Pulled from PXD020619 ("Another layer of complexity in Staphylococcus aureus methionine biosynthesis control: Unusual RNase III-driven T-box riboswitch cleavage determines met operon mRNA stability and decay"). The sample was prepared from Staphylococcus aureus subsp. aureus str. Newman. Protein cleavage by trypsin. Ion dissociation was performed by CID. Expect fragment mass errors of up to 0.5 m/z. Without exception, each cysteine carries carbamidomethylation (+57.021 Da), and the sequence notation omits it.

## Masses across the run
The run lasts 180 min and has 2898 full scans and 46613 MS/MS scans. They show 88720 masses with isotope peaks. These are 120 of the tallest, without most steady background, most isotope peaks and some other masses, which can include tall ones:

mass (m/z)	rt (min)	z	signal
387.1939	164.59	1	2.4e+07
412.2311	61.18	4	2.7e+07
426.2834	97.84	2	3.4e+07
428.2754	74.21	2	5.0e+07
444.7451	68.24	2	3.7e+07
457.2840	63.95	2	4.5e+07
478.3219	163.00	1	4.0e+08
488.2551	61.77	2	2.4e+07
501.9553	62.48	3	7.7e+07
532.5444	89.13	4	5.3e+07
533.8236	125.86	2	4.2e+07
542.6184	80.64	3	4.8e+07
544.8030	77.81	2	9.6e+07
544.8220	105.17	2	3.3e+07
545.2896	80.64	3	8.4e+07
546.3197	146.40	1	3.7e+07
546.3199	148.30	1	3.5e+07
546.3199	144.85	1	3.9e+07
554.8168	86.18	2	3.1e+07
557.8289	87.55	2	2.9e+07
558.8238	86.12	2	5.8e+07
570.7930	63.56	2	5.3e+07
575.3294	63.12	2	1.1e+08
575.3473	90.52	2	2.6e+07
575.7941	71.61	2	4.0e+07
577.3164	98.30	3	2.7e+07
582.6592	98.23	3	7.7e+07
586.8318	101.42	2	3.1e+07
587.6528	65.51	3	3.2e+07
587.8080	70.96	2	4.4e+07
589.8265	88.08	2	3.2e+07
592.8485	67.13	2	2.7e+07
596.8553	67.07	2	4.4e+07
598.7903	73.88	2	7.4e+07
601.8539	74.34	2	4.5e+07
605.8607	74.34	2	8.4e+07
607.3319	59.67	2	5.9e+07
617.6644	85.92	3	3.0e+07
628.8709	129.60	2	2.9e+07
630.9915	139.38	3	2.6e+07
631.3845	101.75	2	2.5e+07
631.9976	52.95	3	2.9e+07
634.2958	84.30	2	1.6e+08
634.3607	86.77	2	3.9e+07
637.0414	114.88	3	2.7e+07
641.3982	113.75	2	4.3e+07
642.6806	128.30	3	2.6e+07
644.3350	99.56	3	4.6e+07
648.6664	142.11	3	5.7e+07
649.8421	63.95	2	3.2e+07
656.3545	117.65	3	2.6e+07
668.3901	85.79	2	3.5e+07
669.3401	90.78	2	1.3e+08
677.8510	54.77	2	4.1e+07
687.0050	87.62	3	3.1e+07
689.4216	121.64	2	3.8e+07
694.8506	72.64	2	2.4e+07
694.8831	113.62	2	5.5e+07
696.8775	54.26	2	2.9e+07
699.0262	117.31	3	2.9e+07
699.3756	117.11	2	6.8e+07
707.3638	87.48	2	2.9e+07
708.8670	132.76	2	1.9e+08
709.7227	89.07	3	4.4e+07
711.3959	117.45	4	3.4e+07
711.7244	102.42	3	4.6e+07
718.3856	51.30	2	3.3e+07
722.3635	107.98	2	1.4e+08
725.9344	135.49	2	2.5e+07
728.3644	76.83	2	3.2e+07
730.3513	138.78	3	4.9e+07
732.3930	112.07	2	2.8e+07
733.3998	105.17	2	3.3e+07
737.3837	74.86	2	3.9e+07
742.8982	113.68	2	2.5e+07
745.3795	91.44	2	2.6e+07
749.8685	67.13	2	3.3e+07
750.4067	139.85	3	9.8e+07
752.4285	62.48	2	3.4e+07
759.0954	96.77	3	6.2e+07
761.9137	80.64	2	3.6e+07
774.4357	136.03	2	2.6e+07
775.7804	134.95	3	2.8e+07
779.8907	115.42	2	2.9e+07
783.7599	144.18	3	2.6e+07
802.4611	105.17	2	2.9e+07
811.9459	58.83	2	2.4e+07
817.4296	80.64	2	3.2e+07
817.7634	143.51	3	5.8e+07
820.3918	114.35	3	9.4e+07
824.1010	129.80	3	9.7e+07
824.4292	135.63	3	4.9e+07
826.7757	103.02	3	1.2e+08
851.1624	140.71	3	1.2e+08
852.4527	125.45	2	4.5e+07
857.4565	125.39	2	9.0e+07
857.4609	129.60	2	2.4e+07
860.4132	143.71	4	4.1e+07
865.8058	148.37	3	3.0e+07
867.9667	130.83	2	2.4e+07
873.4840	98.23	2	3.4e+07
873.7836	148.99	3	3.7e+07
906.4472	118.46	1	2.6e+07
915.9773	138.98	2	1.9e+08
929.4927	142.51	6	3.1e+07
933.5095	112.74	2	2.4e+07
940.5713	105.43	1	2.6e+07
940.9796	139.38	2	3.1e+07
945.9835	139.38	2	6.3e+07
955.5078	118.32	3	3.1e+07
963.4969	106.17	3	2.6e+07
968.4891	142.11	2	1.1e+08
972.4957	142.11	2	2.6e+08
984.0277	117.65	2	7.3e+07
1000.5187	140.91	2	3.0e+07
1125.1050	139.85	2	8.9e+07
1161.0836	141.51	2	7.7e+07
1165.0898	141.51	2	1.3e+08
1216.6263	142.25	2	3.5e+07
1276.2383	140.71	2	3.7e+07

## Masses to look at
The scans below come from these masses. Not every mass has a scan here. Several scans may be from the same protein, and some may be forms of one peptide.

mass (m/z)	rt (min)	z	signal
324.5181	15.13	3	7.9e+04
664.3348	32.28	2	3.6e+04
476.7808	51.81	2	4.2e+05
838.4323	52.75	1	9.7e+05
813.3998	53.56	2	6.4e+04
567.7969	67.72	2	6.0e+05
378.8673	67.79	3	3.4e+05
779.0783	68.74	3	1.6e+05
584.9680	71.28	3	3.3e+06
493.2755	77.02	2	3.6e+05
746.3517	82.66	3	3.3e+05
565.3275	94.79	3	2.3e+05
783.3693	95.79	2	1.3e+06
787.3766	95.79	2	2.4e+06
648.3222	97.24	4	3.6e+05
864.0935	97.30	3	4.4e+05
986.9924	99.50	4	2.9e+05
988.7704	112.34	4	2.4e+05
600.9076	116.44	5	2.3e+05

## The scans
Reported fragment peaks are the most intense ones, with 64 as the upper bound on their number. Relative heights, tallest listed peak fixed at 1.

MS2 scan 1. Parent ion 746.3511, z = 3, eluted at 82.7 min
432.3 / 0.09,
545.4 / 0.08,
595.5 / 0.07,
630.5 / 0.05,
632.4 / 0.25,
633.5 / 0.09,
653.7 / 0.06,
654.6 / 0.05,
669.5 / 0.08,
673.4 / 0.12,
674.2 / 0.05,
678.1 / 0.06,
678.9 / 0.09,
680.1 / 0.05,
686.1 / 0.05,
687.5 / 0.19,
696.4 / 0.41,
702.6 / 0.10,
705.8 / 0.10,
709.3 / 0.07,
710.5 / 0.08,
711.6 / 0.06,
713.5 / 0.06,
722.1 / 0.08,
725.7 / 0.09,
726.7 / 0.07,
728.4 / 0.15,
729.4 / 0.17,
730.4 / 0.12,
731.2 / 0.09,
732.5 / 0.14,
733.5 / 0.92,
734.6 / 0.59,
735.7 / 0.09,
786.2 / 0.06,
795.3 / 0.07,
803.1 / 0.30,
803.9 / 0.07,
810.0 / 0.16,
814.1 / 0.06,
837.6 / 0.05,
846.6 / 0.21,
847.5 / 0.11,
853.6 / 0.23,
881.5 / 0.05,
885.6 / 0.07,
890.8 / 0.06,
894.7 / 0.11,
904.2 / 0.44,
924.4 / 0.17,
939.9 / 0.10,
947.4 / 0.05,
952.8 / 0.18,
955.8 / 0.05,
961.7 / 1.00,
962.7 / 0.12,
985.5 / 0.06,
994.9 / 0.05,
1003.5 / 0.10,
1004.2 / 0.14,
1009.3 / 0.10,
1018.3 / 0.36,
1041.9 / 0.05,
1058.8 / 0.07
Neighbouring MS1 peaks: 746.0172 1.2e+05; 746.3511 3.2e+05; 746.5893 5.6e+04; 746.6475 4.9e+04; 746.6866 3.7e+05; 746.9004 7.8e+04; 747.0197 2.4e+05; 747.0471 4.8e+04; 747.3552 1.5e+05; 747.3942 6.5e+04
Assignment: SDIDTTYK(+8)DDNDITSIYNK(+8), probability 0.99
Protein: Phage cI-like repressor (NWMN_1921, A0A0H3KDZ7)
Ions assigned: 432.3 y3, 545.4 y4, 632.4 y5, 633.5 y5 13C, 653.7 y11^2+, 687.5 b12-H2O^2+, 696.4 b12^2+, 733.5 y6, 803.1 y13^2+, 846.6 y7, 847.5 y7 13C, 853.6 y14^2+, 894.7 b16-H2O^2+, 904.2 y15^2+, 961.7 y8 or y16^2+, 1009.3 y17-H2O^2+, 1018.3 y17^2+

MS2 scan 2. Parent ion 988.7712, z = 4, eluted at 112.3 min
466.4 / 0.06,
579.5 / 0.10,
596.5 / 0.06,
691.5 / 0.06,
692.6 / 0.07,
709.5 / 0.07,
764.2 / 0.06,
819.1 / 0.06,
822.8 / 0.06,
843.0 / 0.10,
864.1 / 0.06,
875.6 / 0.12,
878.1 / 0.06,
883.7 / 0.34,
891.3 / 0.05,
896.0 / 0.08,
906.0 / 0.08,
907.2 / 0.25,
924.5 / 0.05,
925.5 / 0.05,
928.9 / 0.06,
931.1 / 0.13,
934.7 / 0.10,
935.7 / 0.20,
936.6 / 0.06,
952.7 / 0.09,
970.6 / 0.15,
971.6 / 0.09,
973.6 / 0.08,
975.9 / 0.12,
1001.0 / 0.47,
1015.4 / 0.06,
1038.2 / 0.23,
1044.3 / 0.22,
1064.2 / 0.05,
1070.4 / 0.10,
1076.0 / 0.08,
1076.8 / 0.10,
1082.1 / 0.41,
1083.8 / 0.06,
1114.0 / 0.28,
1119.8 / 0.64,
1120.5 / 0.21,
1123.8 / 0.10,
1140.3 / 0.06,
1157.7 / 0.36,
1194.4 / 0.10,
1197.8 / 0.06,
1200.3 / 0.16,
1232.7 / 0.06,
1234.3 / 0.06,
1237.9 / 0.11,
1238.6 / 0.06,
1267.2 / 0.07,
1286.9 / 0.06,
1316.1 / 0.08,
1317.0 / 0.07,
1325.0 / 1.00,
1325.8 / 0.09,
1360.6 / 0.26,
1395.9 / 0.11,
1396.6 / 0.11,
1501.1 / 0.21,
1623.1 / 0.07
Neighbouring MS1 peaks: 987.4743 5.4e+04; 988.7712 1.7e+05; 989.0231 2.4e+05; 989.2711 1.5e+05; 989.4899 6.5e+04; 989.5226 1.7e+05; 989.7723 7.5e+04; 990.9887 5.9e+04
Assignment: QLLQIINEPLAAPSANLSGR(+10)PSPTTFNHVYQDLNGR(+10), probability 0.90
Protein: Threonylcarbamoyl-AMP synthase (NWMN_2020, A0A0H3K9Q8)
Ions assigned: 466.4 b4-NH3, 579.5 b5-NH3, 596.5 b5, 691.5 b6-H2O, 709.5 b6, 875.6 y7, 883.7 y24^3+, 907.2 y25^3+, 924.5 a8, 931.1 y26^3+, 952.7 b8, 1001.0 y28^3+, 1044.3 y29^3+, 1082.1 y30^3+, 1083.8 y19^2+, 1119.8 y31^3+, 1123.8 b31^3+, 1140.3 y20^2+, 1157.7 y32^3+, 1200.3 y33^3+, 1232.7 y22^2+, 1237.9 y34^3+ or b34^3+, 1267.2 y23-H2O^2+, 1286.9 b12-H2O, 1325.0 y24^2+, 1360.6 y25^2+, 1395.9 y26^2+, 1501.1 y28^2+

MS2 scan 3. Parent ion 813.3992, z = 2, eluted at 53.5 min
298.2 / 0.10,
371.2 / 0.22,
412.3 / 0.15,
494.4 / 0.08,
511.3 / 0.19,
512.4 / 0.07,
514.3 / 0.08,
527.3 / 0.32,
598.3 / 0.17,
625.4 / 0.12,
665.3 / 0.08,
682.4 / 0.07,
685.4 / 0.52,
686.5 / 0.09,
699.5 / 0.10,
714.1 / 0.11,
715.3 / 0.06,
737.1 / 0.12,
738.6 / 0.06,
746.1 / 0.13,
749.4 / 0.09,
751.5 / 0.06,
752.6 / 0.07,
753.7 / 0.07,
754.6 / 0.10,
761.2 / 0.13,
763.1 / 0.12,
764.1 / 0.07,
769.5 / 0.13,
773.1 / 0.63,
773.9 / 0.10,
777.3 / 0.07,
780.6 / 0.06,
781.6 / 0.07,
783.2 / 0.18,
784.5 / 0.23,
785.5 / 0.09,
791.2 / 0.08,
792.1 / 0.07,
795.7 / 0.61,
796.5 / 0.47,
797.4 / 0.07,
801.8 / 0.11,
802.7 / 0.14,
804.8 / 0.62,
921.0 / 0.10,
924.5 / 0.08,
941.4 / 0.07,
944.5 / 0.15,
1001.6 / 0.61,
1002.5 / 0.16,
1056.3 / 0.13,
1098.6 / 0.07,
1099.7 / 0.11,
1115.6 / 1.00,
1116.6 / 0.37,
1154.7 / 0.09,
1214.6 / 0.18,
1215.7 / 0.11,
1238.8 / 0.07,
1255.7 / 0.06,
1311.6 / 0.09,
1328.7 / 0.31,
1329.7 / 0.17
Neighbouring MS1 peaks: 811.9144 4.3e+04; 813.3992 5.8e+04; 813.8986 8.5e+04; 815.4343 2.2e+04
Assignment: TPVNVNGCVSAGVGER(+10), probability 0.99
Protein: Phage cI-like repressor (NWMN_1921, A0A0H3KDZ7)
Ions assigned: 298.2 b3, 371.2 y3, 412.3 b4, 494.4 b5-NH3, 511.3 b5, 512.4 b5 13C, 527.3 y5, 598.3 y6, 625.4 b6, 665.3 b7-NH3, 682.4 b7, 685.4 y7, 686.5 y7 13C, 763.1 y15^2+, 784.5 y8, 785.5 y8 13C, 804.8 prec-H2O^2+, 924.5 b9-NH3, 941.4 b9, 944.5 y9, 1001.6 y10, 1002.5 y10 13C, 1098.6 y11-NH3, 1099.7 b11, 1115.6 y11, 1116.6 y11 13C, 1214.6 y12, 1215.7 y12 13C, 1255.7 b13, 1328.7 y13, 1329.7 y13 13C

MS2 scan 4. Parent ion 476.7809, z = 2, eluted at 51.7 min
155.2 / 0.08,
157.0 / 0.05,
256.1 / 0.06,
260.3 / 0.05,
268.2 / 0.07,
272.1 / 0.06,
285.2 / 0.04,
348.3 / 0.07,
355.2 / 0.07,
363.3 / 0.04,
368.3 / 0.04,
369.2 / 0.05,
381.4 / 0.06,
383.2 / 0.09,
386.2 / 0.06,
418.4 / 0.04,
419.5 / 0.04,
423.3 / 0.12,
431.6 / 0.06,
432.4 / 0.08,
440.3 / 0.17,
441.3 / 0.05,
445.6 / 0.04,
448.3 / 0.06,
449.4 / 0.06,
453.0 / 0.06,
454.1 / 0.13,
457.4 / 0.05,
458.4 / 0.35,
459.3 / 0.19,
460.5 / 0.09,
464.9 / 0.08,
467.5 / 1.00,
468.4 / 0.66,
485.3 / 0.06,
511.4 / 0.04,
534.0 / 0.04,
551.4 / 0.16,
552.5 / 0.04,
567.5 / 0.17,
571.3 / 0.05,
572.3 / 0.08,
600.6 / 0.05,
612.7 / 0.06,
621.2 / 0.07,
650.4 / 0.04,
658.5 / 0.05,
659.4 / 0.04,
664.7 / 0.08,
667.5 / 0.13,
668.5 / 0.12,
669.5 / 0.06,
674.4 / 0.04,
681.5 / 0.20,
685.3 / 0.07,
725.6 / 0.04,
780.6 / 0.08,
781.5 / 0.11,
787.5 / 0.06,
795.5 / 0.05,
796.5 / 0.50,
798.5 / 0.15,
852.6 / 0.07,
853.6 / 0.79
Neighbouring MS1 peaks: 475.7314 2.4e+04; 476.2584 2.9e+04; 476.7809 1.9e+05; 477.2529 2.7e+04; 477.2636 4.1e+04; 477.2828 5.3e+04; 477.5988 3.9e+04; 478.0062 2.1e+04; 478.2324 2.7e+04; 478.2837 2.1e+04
Assignment: VGDNVSLIK(+8), probability 0.99
Protein: Large ribosomal subunit assembly factor BipA (bipA, A0A0H3KC48)
Ions assigned: 155.2 y1, 268.2 y2, 272.1 b3, 368.3 b4-H2O, 369.2 b4-NH3, 381.4 y3, 386.2 b4, 467.5 prec-H2O^2+, 485.3 b5, 567.5 y5, 572.3 b6, 681.5 y6, 780.6 b8-H2O, 781.5 b8-NH3, 796.5 y7, 798.5 b8, 853.6 y8

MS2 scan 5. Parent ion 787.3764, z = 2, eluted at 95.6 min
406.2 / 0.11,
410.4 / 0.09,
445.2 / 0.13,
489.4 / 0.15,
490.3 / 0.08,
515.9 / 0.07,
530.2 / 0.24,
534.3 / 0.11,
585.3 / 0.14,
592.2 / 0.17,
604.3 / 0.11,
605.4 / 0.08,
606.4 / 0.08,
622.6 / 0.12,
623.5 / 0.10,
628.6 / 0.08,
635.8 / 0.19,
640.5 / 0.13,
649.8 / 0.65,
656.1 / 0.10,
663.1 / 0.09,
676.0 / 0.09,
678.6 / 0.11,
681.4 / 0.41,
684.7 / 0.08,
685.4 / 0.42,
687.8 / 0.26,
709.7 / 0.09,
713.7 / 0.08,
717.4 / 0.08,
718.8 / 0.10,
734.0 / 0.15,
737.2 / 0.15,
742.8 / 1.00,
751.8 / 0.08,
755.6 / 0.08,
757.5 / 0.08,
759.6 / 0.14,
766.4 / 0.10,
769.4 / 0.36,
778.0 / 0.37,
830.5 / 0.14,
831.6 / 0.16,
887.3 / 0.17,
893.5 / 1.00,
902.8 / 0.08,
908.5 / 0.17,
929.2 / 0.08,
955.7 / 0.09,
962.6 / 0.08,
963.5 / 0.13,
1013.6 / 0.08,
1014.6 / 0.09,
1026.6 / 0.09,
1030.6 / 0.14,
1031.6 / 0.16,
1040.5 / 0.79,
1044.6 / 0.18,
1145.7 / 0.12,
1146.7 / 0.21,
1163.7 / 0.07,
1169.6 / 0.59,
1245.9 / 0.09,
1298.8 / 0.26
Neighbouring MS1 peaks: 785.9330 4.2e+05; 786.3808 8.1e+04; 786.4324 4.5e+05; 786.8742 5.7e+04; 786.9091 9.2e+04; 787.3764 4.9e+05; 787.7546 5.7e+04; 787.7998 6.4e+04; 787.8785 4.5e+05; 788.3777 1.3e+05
Assignment: SAEEIK(+8)QVFEEADA, probability 0.99
Protein: Mannitol-specific phosphotransferase enzyme IIA component (mtlF, P0A0D7)
Ions assigned: 530.2 b5, 534.3 y5, 681.4 y6, 685.4 b12^2+, 742.8 b13^2+, 778.0 prec-H2O^2+, 893.5 b8, 908.5 y8, 1026.6 y9-H2O, 1040.5 b9, 1044.6 y9, 1169.6 b10, 1298.8 b11

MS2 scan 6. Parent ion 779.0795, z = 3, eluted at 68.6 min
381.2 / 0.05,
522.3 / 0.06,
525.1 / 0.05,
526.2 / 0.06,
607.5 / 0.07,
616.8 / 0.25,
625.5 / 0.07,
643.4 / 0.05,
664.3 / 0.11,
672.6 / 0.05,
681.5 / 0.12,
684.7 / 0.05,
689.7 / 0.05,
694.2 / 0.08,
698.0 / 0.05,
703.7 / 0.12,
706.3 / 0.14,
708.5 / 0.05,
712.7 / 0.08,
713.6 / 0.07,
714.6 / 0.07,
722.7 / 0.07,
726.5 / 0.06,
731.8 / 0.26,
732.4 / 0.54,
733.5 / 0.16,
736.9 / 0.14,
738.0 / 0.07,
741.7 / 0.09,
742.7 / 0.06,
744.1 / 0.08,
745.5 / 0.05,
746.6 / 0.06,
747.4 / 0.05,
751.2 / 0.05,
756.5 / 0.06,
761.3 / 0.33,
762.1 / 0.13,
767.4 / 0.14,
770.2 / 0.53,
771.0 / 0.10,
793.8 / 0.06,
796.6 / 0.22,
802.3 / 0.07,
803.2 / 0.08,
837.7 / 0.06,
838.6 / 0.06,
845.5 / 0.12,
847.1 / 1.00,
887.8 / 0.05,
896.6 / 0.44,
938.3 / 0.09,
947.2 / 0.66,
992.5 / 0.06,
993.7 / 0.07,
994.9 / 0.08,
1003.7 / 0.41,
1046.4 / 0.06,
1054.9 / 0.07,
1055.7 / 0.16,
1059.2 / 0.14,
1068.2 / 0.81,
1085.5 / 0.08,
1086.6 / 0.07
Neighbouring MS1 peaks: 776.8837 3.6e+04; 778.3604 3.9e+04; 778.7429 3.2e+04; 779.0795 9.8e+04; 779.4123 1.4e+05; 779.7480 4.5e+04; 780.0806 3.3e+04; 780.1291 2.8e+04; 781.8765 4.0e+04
Assignment: IIGHNDK(+8)GELNGSFLPLAHER(+10), probability 0.35
Protein: Conserved virulence factor B (cvfB, Q99U93), if the peptide is right
Ions assigned: 522.3 y4, 616.8 y11-H2O^2+, 672.6 b13^2+, 703.7 y19^3+, 732.4 y6, 733.5 y6 13C, 736.9 b14-H2O^2+, 741.7 y20^3+, 845.5 y7, 992.5 y8, 1085.5 b10

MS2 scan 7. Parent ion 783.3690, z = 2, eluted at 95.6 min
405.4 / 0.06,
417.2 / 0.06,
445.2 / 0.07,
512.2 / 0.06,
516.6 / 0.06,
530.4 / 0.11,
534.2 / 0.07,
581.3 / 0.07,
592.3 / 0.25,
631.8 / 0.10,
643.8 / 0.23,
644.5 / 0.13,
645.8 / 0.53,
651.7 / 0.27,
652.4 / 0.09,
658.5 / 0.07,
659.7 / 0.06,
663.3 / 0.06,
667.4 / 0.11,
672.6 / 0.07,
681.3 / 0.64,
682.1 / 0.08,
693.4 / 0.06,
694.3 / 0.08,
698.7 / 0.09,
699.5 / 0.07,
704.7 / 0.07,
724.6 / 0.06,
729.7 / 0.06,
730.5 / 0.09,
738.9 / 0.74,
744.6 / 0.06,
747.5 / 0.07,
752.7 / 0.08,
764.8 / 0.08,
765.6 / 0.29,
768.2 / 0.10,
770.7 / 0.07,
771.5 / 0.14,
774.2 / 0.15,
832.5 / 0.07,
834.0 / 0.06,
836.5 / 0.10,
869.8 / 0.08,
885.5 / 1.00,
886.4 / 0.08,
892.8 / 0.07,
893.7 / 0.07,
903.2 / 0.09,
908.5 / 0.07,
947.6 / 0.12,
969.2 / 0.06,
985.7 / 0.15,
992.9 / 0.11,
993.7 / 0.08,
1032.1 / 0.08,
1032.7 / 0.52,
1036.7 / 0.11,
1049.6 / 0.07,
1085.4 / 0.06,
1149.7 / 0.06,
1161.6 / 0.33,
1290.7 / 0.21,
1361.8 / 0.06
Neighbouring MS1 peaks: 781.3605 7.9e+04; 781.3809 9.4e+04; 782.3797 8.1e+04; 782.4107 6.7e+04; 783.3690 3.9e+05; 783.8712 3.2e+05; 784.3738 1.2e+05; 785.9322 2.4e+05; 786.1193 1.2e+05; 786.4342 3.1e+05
Compared with scan 5, this peptide measures about 8.01 Da lighter. Shared peaks include that scan's b5, y5, y6 and y8. Moved by the same mass, divided by the ion's charge: that scan's b8 to 885.5, b9 to 1032.7, b10 to 1161.6, b11 to 1290.7, b13^2+ to 738.9.
Assignment: SAEEIKQVFEEADA, probability 0.99
Protein: Mannitol-specific phosphotransferase enzyme IIA component (mtlF, P0A0D7)
Ions assigned: 405.4 y4, 417.2 b4, 512.2 b5-H2O, 530.4 b5, 534.2 y5, 645.8 b11^2+, 658.5 b6, 663.3 y6-H2O, 681.3 y6, 682.1 y6 13C, 738.9 b13^2+, 774.2 prec-H2O^2+, 885.5 b8, 886.4 b8 13C, 908.5 y8, 1032.7 b9, 1036.7 y9, 1149.7 y10, 1161.6 b10, 1290.7 b11, 1361.8 b12

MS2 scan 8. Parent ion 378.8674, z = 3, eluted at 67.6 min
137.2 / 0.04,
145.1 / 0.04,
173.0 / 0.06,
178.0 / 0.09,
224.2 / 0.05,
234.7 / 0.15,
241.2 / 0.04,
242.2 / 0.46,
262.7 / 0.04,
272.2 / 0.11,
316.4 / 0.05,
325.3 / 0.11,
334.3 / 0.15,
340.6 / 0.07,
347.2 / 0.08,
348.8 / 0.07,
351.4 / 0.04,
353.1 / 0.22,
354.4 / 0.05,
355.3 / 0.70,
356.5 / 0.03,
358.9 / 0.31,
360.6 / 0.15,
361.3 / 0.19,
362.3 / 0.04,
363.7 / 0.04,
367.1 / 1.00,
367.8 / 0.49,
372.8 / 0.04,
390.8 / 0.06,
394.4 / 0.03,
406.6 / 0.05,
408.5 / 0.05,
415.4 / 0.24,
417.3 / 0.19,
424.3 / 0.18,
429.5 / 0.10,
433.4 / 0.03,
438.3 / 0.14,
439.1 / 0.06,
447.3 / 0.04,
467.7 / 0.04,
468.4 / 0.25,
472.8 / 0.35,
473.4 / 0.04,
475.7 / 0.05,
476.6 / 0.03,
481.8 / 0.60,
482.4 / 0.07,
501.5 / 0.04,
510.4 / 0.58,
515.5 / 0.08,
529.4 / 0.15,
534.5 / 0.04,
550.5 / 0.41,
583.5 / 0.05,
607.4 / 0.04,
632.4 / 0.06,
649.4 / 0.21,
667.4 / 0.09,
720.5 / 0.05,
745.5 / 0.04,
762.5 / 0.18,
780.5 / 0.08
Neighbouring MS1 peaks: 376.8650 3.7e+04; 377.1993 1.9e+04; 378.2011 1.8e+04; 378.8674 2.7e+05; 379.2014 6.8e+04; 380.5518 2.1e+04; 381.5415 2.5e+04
Assignment: DGEHLDLLSK(+8), probability 0.99
Protein: Mannitol-specific phosphotransferase enzyme IIA component (mtlF, P0A0D7)
Ions assigned: 137.2 y1-H2O, 145.1 a2, 173.0 b2, 224.2 y2-H2O, 234.7 y4^2+, 242.2 y2, 325.3 b6-H2O^2+, 334.3 b6^2+, 348.8 y6^2+, 355.3 y3, 356.5 y3 13C, 390.8 b7^2+, 417.3 y7^2+, 438.3 b8-H2O^2+, 447.3 b8^2+, 468.4 y4, 481.8 y8^2+, 510.4 y9^2+, 583.5 y5, 649.4 b6-H2O, 667.4 b6, 780.5 b7

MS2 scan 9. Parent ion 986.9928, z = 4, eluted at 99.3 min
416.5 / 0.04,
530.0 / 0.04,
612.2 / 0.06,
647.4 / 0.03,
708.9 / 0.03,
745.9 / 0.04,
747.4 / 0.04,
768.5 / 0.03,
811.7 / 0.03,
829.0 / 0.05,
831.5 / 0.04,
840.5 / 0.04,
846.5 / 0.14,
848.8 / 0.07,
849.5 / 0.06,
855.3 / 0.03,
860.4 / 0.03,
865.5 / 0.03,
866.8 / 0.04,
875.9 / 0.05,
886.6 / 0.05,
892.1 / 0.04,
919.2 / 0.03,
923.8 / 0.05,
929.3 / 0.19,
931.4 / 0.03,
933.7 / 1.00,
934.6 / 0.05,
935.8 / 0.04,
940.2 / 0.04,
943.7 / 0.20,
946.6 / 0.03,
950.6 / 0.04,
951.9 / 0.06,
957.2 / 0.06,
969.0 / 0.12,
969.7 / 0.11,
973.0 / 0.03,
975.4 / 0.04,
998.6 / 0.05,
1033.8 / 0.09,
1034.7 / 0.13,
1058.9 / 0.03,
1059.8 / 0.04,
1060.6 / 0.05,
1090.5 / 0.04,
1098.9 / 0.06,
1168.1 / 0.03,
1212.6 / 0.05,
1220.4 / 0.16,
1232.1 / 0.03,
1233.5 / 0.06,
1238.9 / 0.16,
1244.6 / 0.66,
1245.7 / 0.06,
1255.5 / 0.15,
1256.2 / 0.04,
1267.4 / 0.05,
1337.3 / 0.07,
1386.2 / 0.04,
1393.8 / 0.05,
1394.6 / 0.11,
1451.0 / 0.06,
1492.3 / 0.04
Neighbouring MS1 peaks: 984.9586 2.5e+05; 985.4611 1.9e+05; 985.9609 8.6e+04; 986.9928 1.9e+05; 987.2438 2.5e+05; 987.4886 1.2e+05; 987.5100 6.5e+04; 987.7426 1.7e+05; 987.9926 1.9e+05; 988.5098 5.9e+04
Assignment: LTPPR(+10)QENVLNYANEQLEEQNSK(+8)GDNVVDINSYK(+8), probability 0.99
Protein: Phage cI-like repressor (NWMN_1921, A0A0H3KDZ7)
Ions assigned: 747.4 y6, 846.5 y7, 946.6 b8, 969.0 y17-H2O^2+, 1033.8 b27^3+, 1034.7 y18^2+, 1060.6 b18^2+, 1220.4 y21^2+, 1244.6 y32^3+, 1255.5 y22^2+, 1337.3 y23^2+, 1394.6 y24^2+, 1451.0 y25^2+

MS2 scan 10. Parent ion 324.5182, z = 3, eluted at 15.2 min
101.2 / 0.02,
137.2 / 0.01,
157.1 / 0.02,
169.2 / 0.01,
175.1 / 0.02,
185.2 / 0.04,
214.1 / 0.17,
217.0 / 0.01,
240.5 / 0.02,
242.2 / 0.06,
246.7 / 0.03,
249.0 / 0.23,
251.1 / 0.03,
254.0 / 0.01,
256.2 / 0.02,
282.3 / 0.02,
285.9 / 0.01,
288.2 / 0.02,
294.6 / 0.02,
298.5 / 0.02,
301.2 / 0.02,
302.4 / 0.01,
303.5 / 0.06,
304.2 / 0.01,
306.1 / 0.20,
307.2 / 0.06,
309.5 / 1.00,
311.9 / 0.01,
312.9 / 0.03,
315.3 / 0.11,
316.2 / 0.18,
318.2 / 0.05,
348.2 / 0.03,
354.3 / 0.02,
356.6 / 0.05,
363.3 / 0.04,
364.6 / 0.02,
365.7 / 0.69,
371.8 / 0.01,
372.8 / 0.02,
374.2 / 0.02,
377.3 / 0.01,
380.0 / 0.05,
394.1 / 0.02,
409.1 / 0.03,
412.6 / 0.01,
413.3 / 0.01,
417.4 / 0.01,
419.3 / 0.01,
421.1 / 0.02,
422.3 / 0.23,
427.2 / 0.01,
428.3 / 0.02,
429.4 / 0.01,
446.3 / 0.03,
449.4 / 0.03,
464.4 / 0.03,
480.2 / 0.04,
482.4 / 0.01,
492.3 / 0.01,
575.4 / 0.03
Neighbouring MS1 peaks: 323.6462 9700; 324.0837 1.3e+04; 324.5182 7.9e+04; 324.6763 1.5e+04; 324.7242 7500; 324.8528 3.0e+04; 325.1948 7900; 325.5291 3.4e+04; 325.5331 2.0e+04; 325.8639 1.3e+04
Assignment: QVIFQNSK(+8), probability 0.50
Protein: Bacteriophage T5 Orf172 DNA-binding domain-containing protein (yeeC, A0A5S9I2L2), if the peptide is right
Ions assigned: 242.2 y2, 316.2 y5^2+, 365.7 b6^2+, 372.8 y6^2+, 422.3 y7^2+

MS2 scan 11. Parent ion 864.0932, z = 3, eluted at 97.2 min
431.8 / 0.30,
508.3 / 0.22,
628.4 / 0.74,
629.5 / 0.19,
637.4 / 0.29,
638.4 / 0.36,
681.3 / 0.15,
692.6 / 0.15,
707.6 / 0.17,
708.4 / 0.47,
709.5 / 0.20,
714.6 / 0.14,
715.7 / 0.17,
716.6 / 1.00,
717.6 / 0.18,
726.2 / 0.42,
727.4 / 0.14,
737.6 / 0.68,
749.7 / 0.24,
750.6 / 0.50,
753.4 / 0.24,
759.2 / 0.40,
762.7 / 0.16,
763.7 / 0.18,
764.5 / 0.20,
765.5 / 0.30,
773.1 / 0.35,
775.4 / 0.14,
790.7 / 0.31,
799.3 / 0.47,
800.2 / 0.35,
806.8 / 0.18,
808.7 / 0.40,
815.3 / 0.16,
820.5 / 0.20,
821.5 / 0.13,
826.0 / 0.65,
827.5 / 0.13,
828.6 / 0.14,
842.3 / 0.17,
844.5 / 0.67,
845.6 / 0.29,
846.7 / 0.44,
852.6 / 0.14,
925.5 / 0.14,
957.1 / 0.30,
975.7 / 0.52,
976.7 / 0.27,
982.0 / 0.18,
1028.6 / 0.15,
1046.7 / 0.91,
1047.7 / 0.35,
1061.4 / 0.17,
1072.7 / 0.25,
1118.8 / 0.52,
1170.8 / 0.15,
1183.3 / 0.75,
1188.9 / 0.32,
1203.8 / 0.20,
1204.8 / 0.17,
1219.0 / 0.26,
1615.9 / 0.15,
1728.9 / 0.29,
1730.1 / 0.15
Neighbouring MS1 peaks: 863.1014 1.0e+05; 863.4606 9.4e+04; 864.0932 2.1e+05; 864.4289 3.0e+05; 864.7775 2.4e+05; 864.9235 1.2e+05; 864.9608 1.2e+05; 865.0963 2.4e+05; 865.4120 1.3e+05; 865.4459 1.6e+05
Assignment: DR(+10)EQVVSTFMGNGLAIPHGTDEAK(+8), probability 0.99
Protein: Mannitol-specific phosphotransferase enzyme IIA component (mtlF, P0A0D7)
Ions assigned: 431.8 y8^2+, 628.4 y6, 629.5 y6 13C, 638.4 b5, 707.6 b13-H2O^2+, 716.6 b13^2+, 737.6 b6, 765.5 y7, 773.1 b14^2+, 808.7 b15^2+, 826.0 y23^3+, 844.5 y8-H2O, 845.6 y8-H2O 13C, 925.5 b8, 975.7 y9, 976.7 y9 13C, 982.0 b18^2+, 1028.6 y10-H2O, 1046.7 y10, 1047.7 y10 13C, 1061.4 b20^2+, 1072.7 b9, 1118.8 b21^2+, 1183.3 b22^2+, 1203.8 b10, 1204.8 b10 13C, 1219.0 b23^2+, 1615.9 b15, 1728.9 b16, 1730.1 b16 13C

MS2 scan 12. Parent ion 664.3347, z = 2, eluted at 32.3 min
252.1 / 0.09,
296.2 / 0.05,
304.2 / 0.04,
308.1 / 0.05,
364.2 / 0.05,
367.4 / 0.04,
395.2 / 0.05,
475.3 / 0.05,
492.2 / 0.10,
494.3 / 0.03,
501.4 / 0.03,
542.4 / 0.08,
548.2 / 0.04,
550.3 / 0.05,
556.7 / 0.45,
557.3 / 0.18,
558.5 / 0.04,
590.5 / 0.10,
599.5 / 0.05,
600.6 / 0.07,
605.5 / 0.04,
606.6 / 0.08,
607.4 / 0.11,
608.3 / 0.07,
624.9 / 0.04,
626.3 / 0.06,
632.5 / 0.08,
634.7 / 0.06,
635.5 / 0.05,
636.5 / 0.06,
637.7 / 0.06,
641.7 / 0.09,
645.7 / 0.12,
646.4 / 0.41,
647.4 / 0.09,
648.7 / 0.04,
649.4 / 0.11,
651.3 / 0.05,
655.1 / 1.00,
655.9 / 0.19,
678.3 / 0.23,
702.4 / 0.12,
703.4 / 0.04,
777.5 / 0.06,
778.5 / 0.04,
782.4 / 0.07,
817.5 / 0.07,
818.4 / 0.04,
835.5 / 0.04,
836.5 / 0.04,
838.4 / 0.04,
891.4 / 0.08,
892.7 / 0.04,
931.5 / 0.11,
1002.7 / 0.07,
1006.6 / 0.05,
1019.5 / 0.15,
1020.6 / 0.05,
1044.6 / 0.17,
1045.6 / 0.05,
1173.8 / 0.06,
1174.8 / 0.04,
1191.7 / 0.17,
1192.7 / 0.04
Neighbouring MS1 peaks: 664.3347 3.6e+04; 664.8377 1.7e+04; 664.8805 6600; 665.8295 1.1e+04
Assignment: K(+8)FLNDSNMSQK(+8), probability 0.99
Protein: Phage cI-like repressor (NWMN_1921, A0A0H3KDZ7)
Ions assigned: 494.3 b4-NH3, 501.4 y4, 626.3 b5, 655.1 prec-H2O^2+, 702.4 y6, 703.4 y6 13C, 817.5 y7, 818.4 y7 13C, 931.5 y8, 1044.6 y9, 1191.7 y10, 1192.7 y10 13C

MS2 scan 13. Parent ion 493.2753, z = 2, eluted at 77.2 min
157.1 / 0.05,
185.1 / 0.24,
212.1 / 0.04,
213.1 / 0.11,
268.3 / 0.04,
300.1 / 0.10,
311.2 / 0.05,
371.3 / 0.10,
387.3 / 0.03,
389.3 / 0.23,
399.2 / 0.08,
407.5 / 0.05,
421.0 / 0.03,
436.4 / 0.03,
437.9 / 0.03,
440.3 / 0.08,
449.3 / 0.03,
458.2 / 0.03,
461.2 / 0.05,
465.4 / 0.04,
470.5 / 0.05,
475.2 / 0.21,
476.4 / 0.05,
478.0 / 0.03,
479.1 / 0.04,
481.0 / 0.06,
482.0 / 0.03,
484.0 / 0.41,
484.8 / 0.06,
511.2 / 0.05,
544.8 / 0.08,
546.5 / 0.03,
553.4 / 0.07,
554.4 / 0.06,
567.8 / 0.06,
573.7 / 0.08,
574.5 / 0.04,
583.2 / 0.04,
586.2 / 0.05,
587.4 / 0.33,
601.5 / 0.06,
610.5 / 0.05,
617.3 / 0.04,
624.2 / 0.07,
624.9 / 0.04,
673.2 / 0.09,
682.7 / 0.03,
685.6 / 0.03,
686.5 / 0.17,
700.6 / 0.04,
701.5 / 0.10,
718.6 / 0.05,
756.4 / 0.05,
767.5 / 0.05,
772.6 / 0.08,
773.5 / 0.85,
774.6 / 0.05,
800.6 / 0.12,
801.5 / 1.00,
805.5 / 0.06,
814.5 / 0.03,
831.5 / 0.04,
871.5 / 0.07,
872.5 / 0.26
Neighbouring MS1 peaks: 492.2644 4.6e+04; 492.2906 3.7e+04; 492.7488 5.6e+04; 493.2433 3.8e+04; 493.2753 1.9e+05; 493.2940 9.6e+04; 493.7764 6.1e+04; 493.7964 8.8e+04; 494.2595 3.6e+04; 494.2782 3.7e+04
Assignment: IADVFEVGK(+8), probability 0.99
Protein: Phage cI-like repressor (NWMN_1921, A0A0H3KDZ7)
Ions assigned: 157.1 a2, 185.1 b2, 212.1 y2, 300.1 b3, 311.2 y3, 371.3 a4, 399.2 b4, 440.3 y4, 484.0 prec-H2O^2+, 587.4 y5, 686.5 y6, 756.4 b7-H2O, 801.5 y7, 831.5 b8, 872.5 y8

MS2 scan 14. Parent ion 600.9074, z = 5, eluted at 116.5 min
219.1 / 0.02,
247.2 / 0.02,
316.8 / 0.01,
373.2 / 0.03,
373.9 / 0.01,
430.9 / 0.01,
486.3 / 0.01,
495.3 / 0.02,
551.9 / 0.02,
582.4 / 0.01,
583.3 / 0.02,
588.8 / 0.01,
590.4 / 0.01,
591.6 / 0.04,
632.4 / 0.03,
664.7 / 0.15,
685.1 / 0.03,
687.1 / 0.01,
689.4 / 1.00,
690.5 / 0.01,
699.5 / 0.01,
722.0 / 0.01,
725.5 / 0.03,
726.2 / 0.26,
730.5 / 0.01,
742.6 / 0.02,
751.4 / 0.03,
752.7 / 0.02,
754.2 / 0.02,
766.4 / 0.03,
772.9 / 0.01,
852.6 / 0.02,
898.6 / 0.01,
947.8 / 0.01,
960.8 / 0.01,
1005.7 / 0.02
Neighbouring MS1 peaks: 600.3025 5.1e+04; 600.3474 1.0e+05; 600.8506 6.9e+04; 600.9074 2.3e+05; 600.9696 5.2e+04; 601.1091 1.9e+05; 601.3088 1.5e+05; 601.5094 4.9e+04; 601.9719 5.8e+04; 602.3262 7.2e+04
Assignment: VFVEDDR(+10)LTLVSLNK(+8)DYDDLHFYR(+10), probability 0.90
Protein: Phage cI-like repressor (NWMN_1921, A0A0H3KDZ7)
Ions assigned: 219.1 a2, 247.2 b2, 373.2 y5^2+, 632.4 y4, 766.4 y18^3+

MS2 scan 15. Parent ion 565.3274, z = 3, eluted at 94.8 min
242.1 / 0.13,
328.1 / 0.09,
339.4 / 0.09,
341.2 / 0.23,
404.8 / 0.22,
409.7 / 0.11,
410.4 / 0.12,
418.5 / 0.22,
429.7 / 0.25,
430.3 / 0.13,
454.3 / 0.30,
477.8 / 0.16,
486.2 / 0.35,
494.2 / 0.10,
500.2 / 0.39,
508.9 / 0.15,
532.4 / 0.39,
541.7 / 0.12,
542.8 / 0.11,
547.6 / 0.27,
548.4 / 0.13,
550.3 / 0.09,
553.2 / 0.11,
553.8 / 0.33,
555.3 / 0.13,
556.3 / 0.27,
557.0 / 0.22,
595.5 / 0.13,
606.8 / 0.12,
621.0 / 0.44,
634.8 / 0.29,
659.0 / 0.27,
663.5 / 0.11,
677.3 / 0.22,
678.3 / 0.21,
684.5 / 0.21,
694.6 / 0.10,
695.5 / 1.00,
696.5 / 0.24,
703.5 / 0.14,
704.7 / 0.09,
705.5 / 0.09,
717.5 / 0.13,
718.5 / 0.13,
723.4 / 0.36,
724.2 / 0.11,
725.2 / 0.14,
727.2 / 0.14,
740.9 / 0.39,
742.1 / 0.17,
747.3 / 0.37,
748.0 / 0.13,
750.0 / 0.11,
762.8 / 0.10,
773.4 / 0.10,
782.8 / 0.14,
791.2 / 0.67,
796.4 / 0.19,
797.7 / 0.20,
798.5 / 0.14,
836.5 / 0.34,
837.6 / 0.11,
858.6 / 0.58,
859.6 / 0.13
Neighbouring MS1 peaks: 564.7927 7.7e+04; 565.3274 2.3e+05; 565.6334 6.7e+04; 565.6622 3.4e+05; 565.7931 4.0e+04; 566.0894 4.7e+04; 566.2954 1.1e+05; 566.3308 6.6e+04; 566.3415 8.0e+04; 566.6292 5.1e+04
Assignment: LSK(+8)EEQLYQLIVSK(+8), probability 0.99
Protein: DNA mismatch repair protein MutL (mutL, A6QGJ5)
Ions assigned: 242.1 y2, 341.2 y3, 454.3 y4, 486.2 y8^2+, 500.2 b8^2+, 550.3 y9^2+ or y5-NH3, 595.5 b5, 621.0 b10^2+, 695.5 y6, 696.5 y6 13C, 723.4 b6, 727.2 b12^2+, 747.3 y12^2+, 791.2 y13^2+, 836.5 b7, 837.6 b7 13C, 858.6 y7, 859.6 y7 13C

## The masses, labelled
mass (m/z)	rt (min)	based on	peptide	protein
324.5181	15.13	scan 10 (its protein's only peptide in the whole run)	QVIFQNSK(+8) (uncertain)	yeeC, if the peptide is right (rests on one peptide)
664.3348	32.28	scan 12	K(+8)FLNDSNMSQK(+8)	Phage cI-like repressor (A0A0H3KDZ7)
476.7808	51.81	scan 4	VGDNVSLIK(+8)	bipA
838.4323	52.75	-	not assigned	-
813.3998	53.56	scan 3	TPVNVNGCVSAGVGER(+10)	Phage cI-like repressor (A0A0H3KDZ7)
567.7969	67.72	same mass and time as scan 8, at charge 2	DGEHLDLLSK(+8)	mtlF
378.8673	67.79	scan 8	DGEHLDLLSK(+8)	mtlF
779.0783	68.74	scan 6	IIGHNDK(+8)GELNGSFLPLAHER(+10) (only a guess)	cvfB, if the peptide is right
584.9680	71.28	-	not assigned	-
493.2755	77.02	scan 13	IADVFEVGK(+8)	Phage cI-like repressor (A0A0H3KDZ7)
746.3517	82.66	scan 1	SDIDTTYK(+8)DDNDITSIYNK(+8)	Phage cI-like repressor (A0A0H3KDZ7)
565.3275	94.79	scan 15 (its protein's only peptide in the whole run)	LSK(+8)EEQLYQLIVSK(+8)	mutL (rests on one peptide)
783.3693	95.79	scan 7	SAEEIKQVFEEADA	mtlF
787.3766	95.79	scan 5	SAEEIK(+8)QVFEEADA	mtlF
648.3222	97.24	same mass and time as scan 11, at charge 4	DR(+10)EQVVSTFMGNGLAIPHGTDEAK(+8)	mtlF
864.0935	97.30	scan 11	DR(+10)EQVVSTFMGNGLAIPHGTDEAK(+8)	mtlF
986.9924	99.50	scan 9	LTPPR(+10)QENVLNYANEQLEEQNSK(+8)GDNVVDINSYK(+8)	Phage cI-like repressor (A0A0H3KDZ7)
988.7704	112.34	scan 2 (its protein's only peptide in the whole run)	QLLQIINEPLAAPSANLSGR(+10)PSPTTFNHVYQDLNGR(+10)	Threonylcarbamoyl-AMP synthase (A0A0H3K9Q8) (rests on one peptide)
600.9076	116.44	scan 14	VFVEDDR(+10)LTLVSLNK(+8)DYDDLHFYR(+10)	Phage cI-like repressor (A0A0H3KDZ7)

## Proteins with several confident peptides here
- Scans 1, 3, 9, 12, 13 and 14: 6 peptides of Phage cI-like repressor (NWMN_1921, A0A0H3KDZ7). These scans cover residues 15-25, 56-117, 121-136 and 202-225 of its 237 residues.
- Scans 5, 7, 8 and 11: 3 peptides of Mannitol-specific phosphotransferase enzyme IIA component (mtlF, P0A0D7). These scans cover residues 46-69, 103-112 and 131-144 of its 144 residues.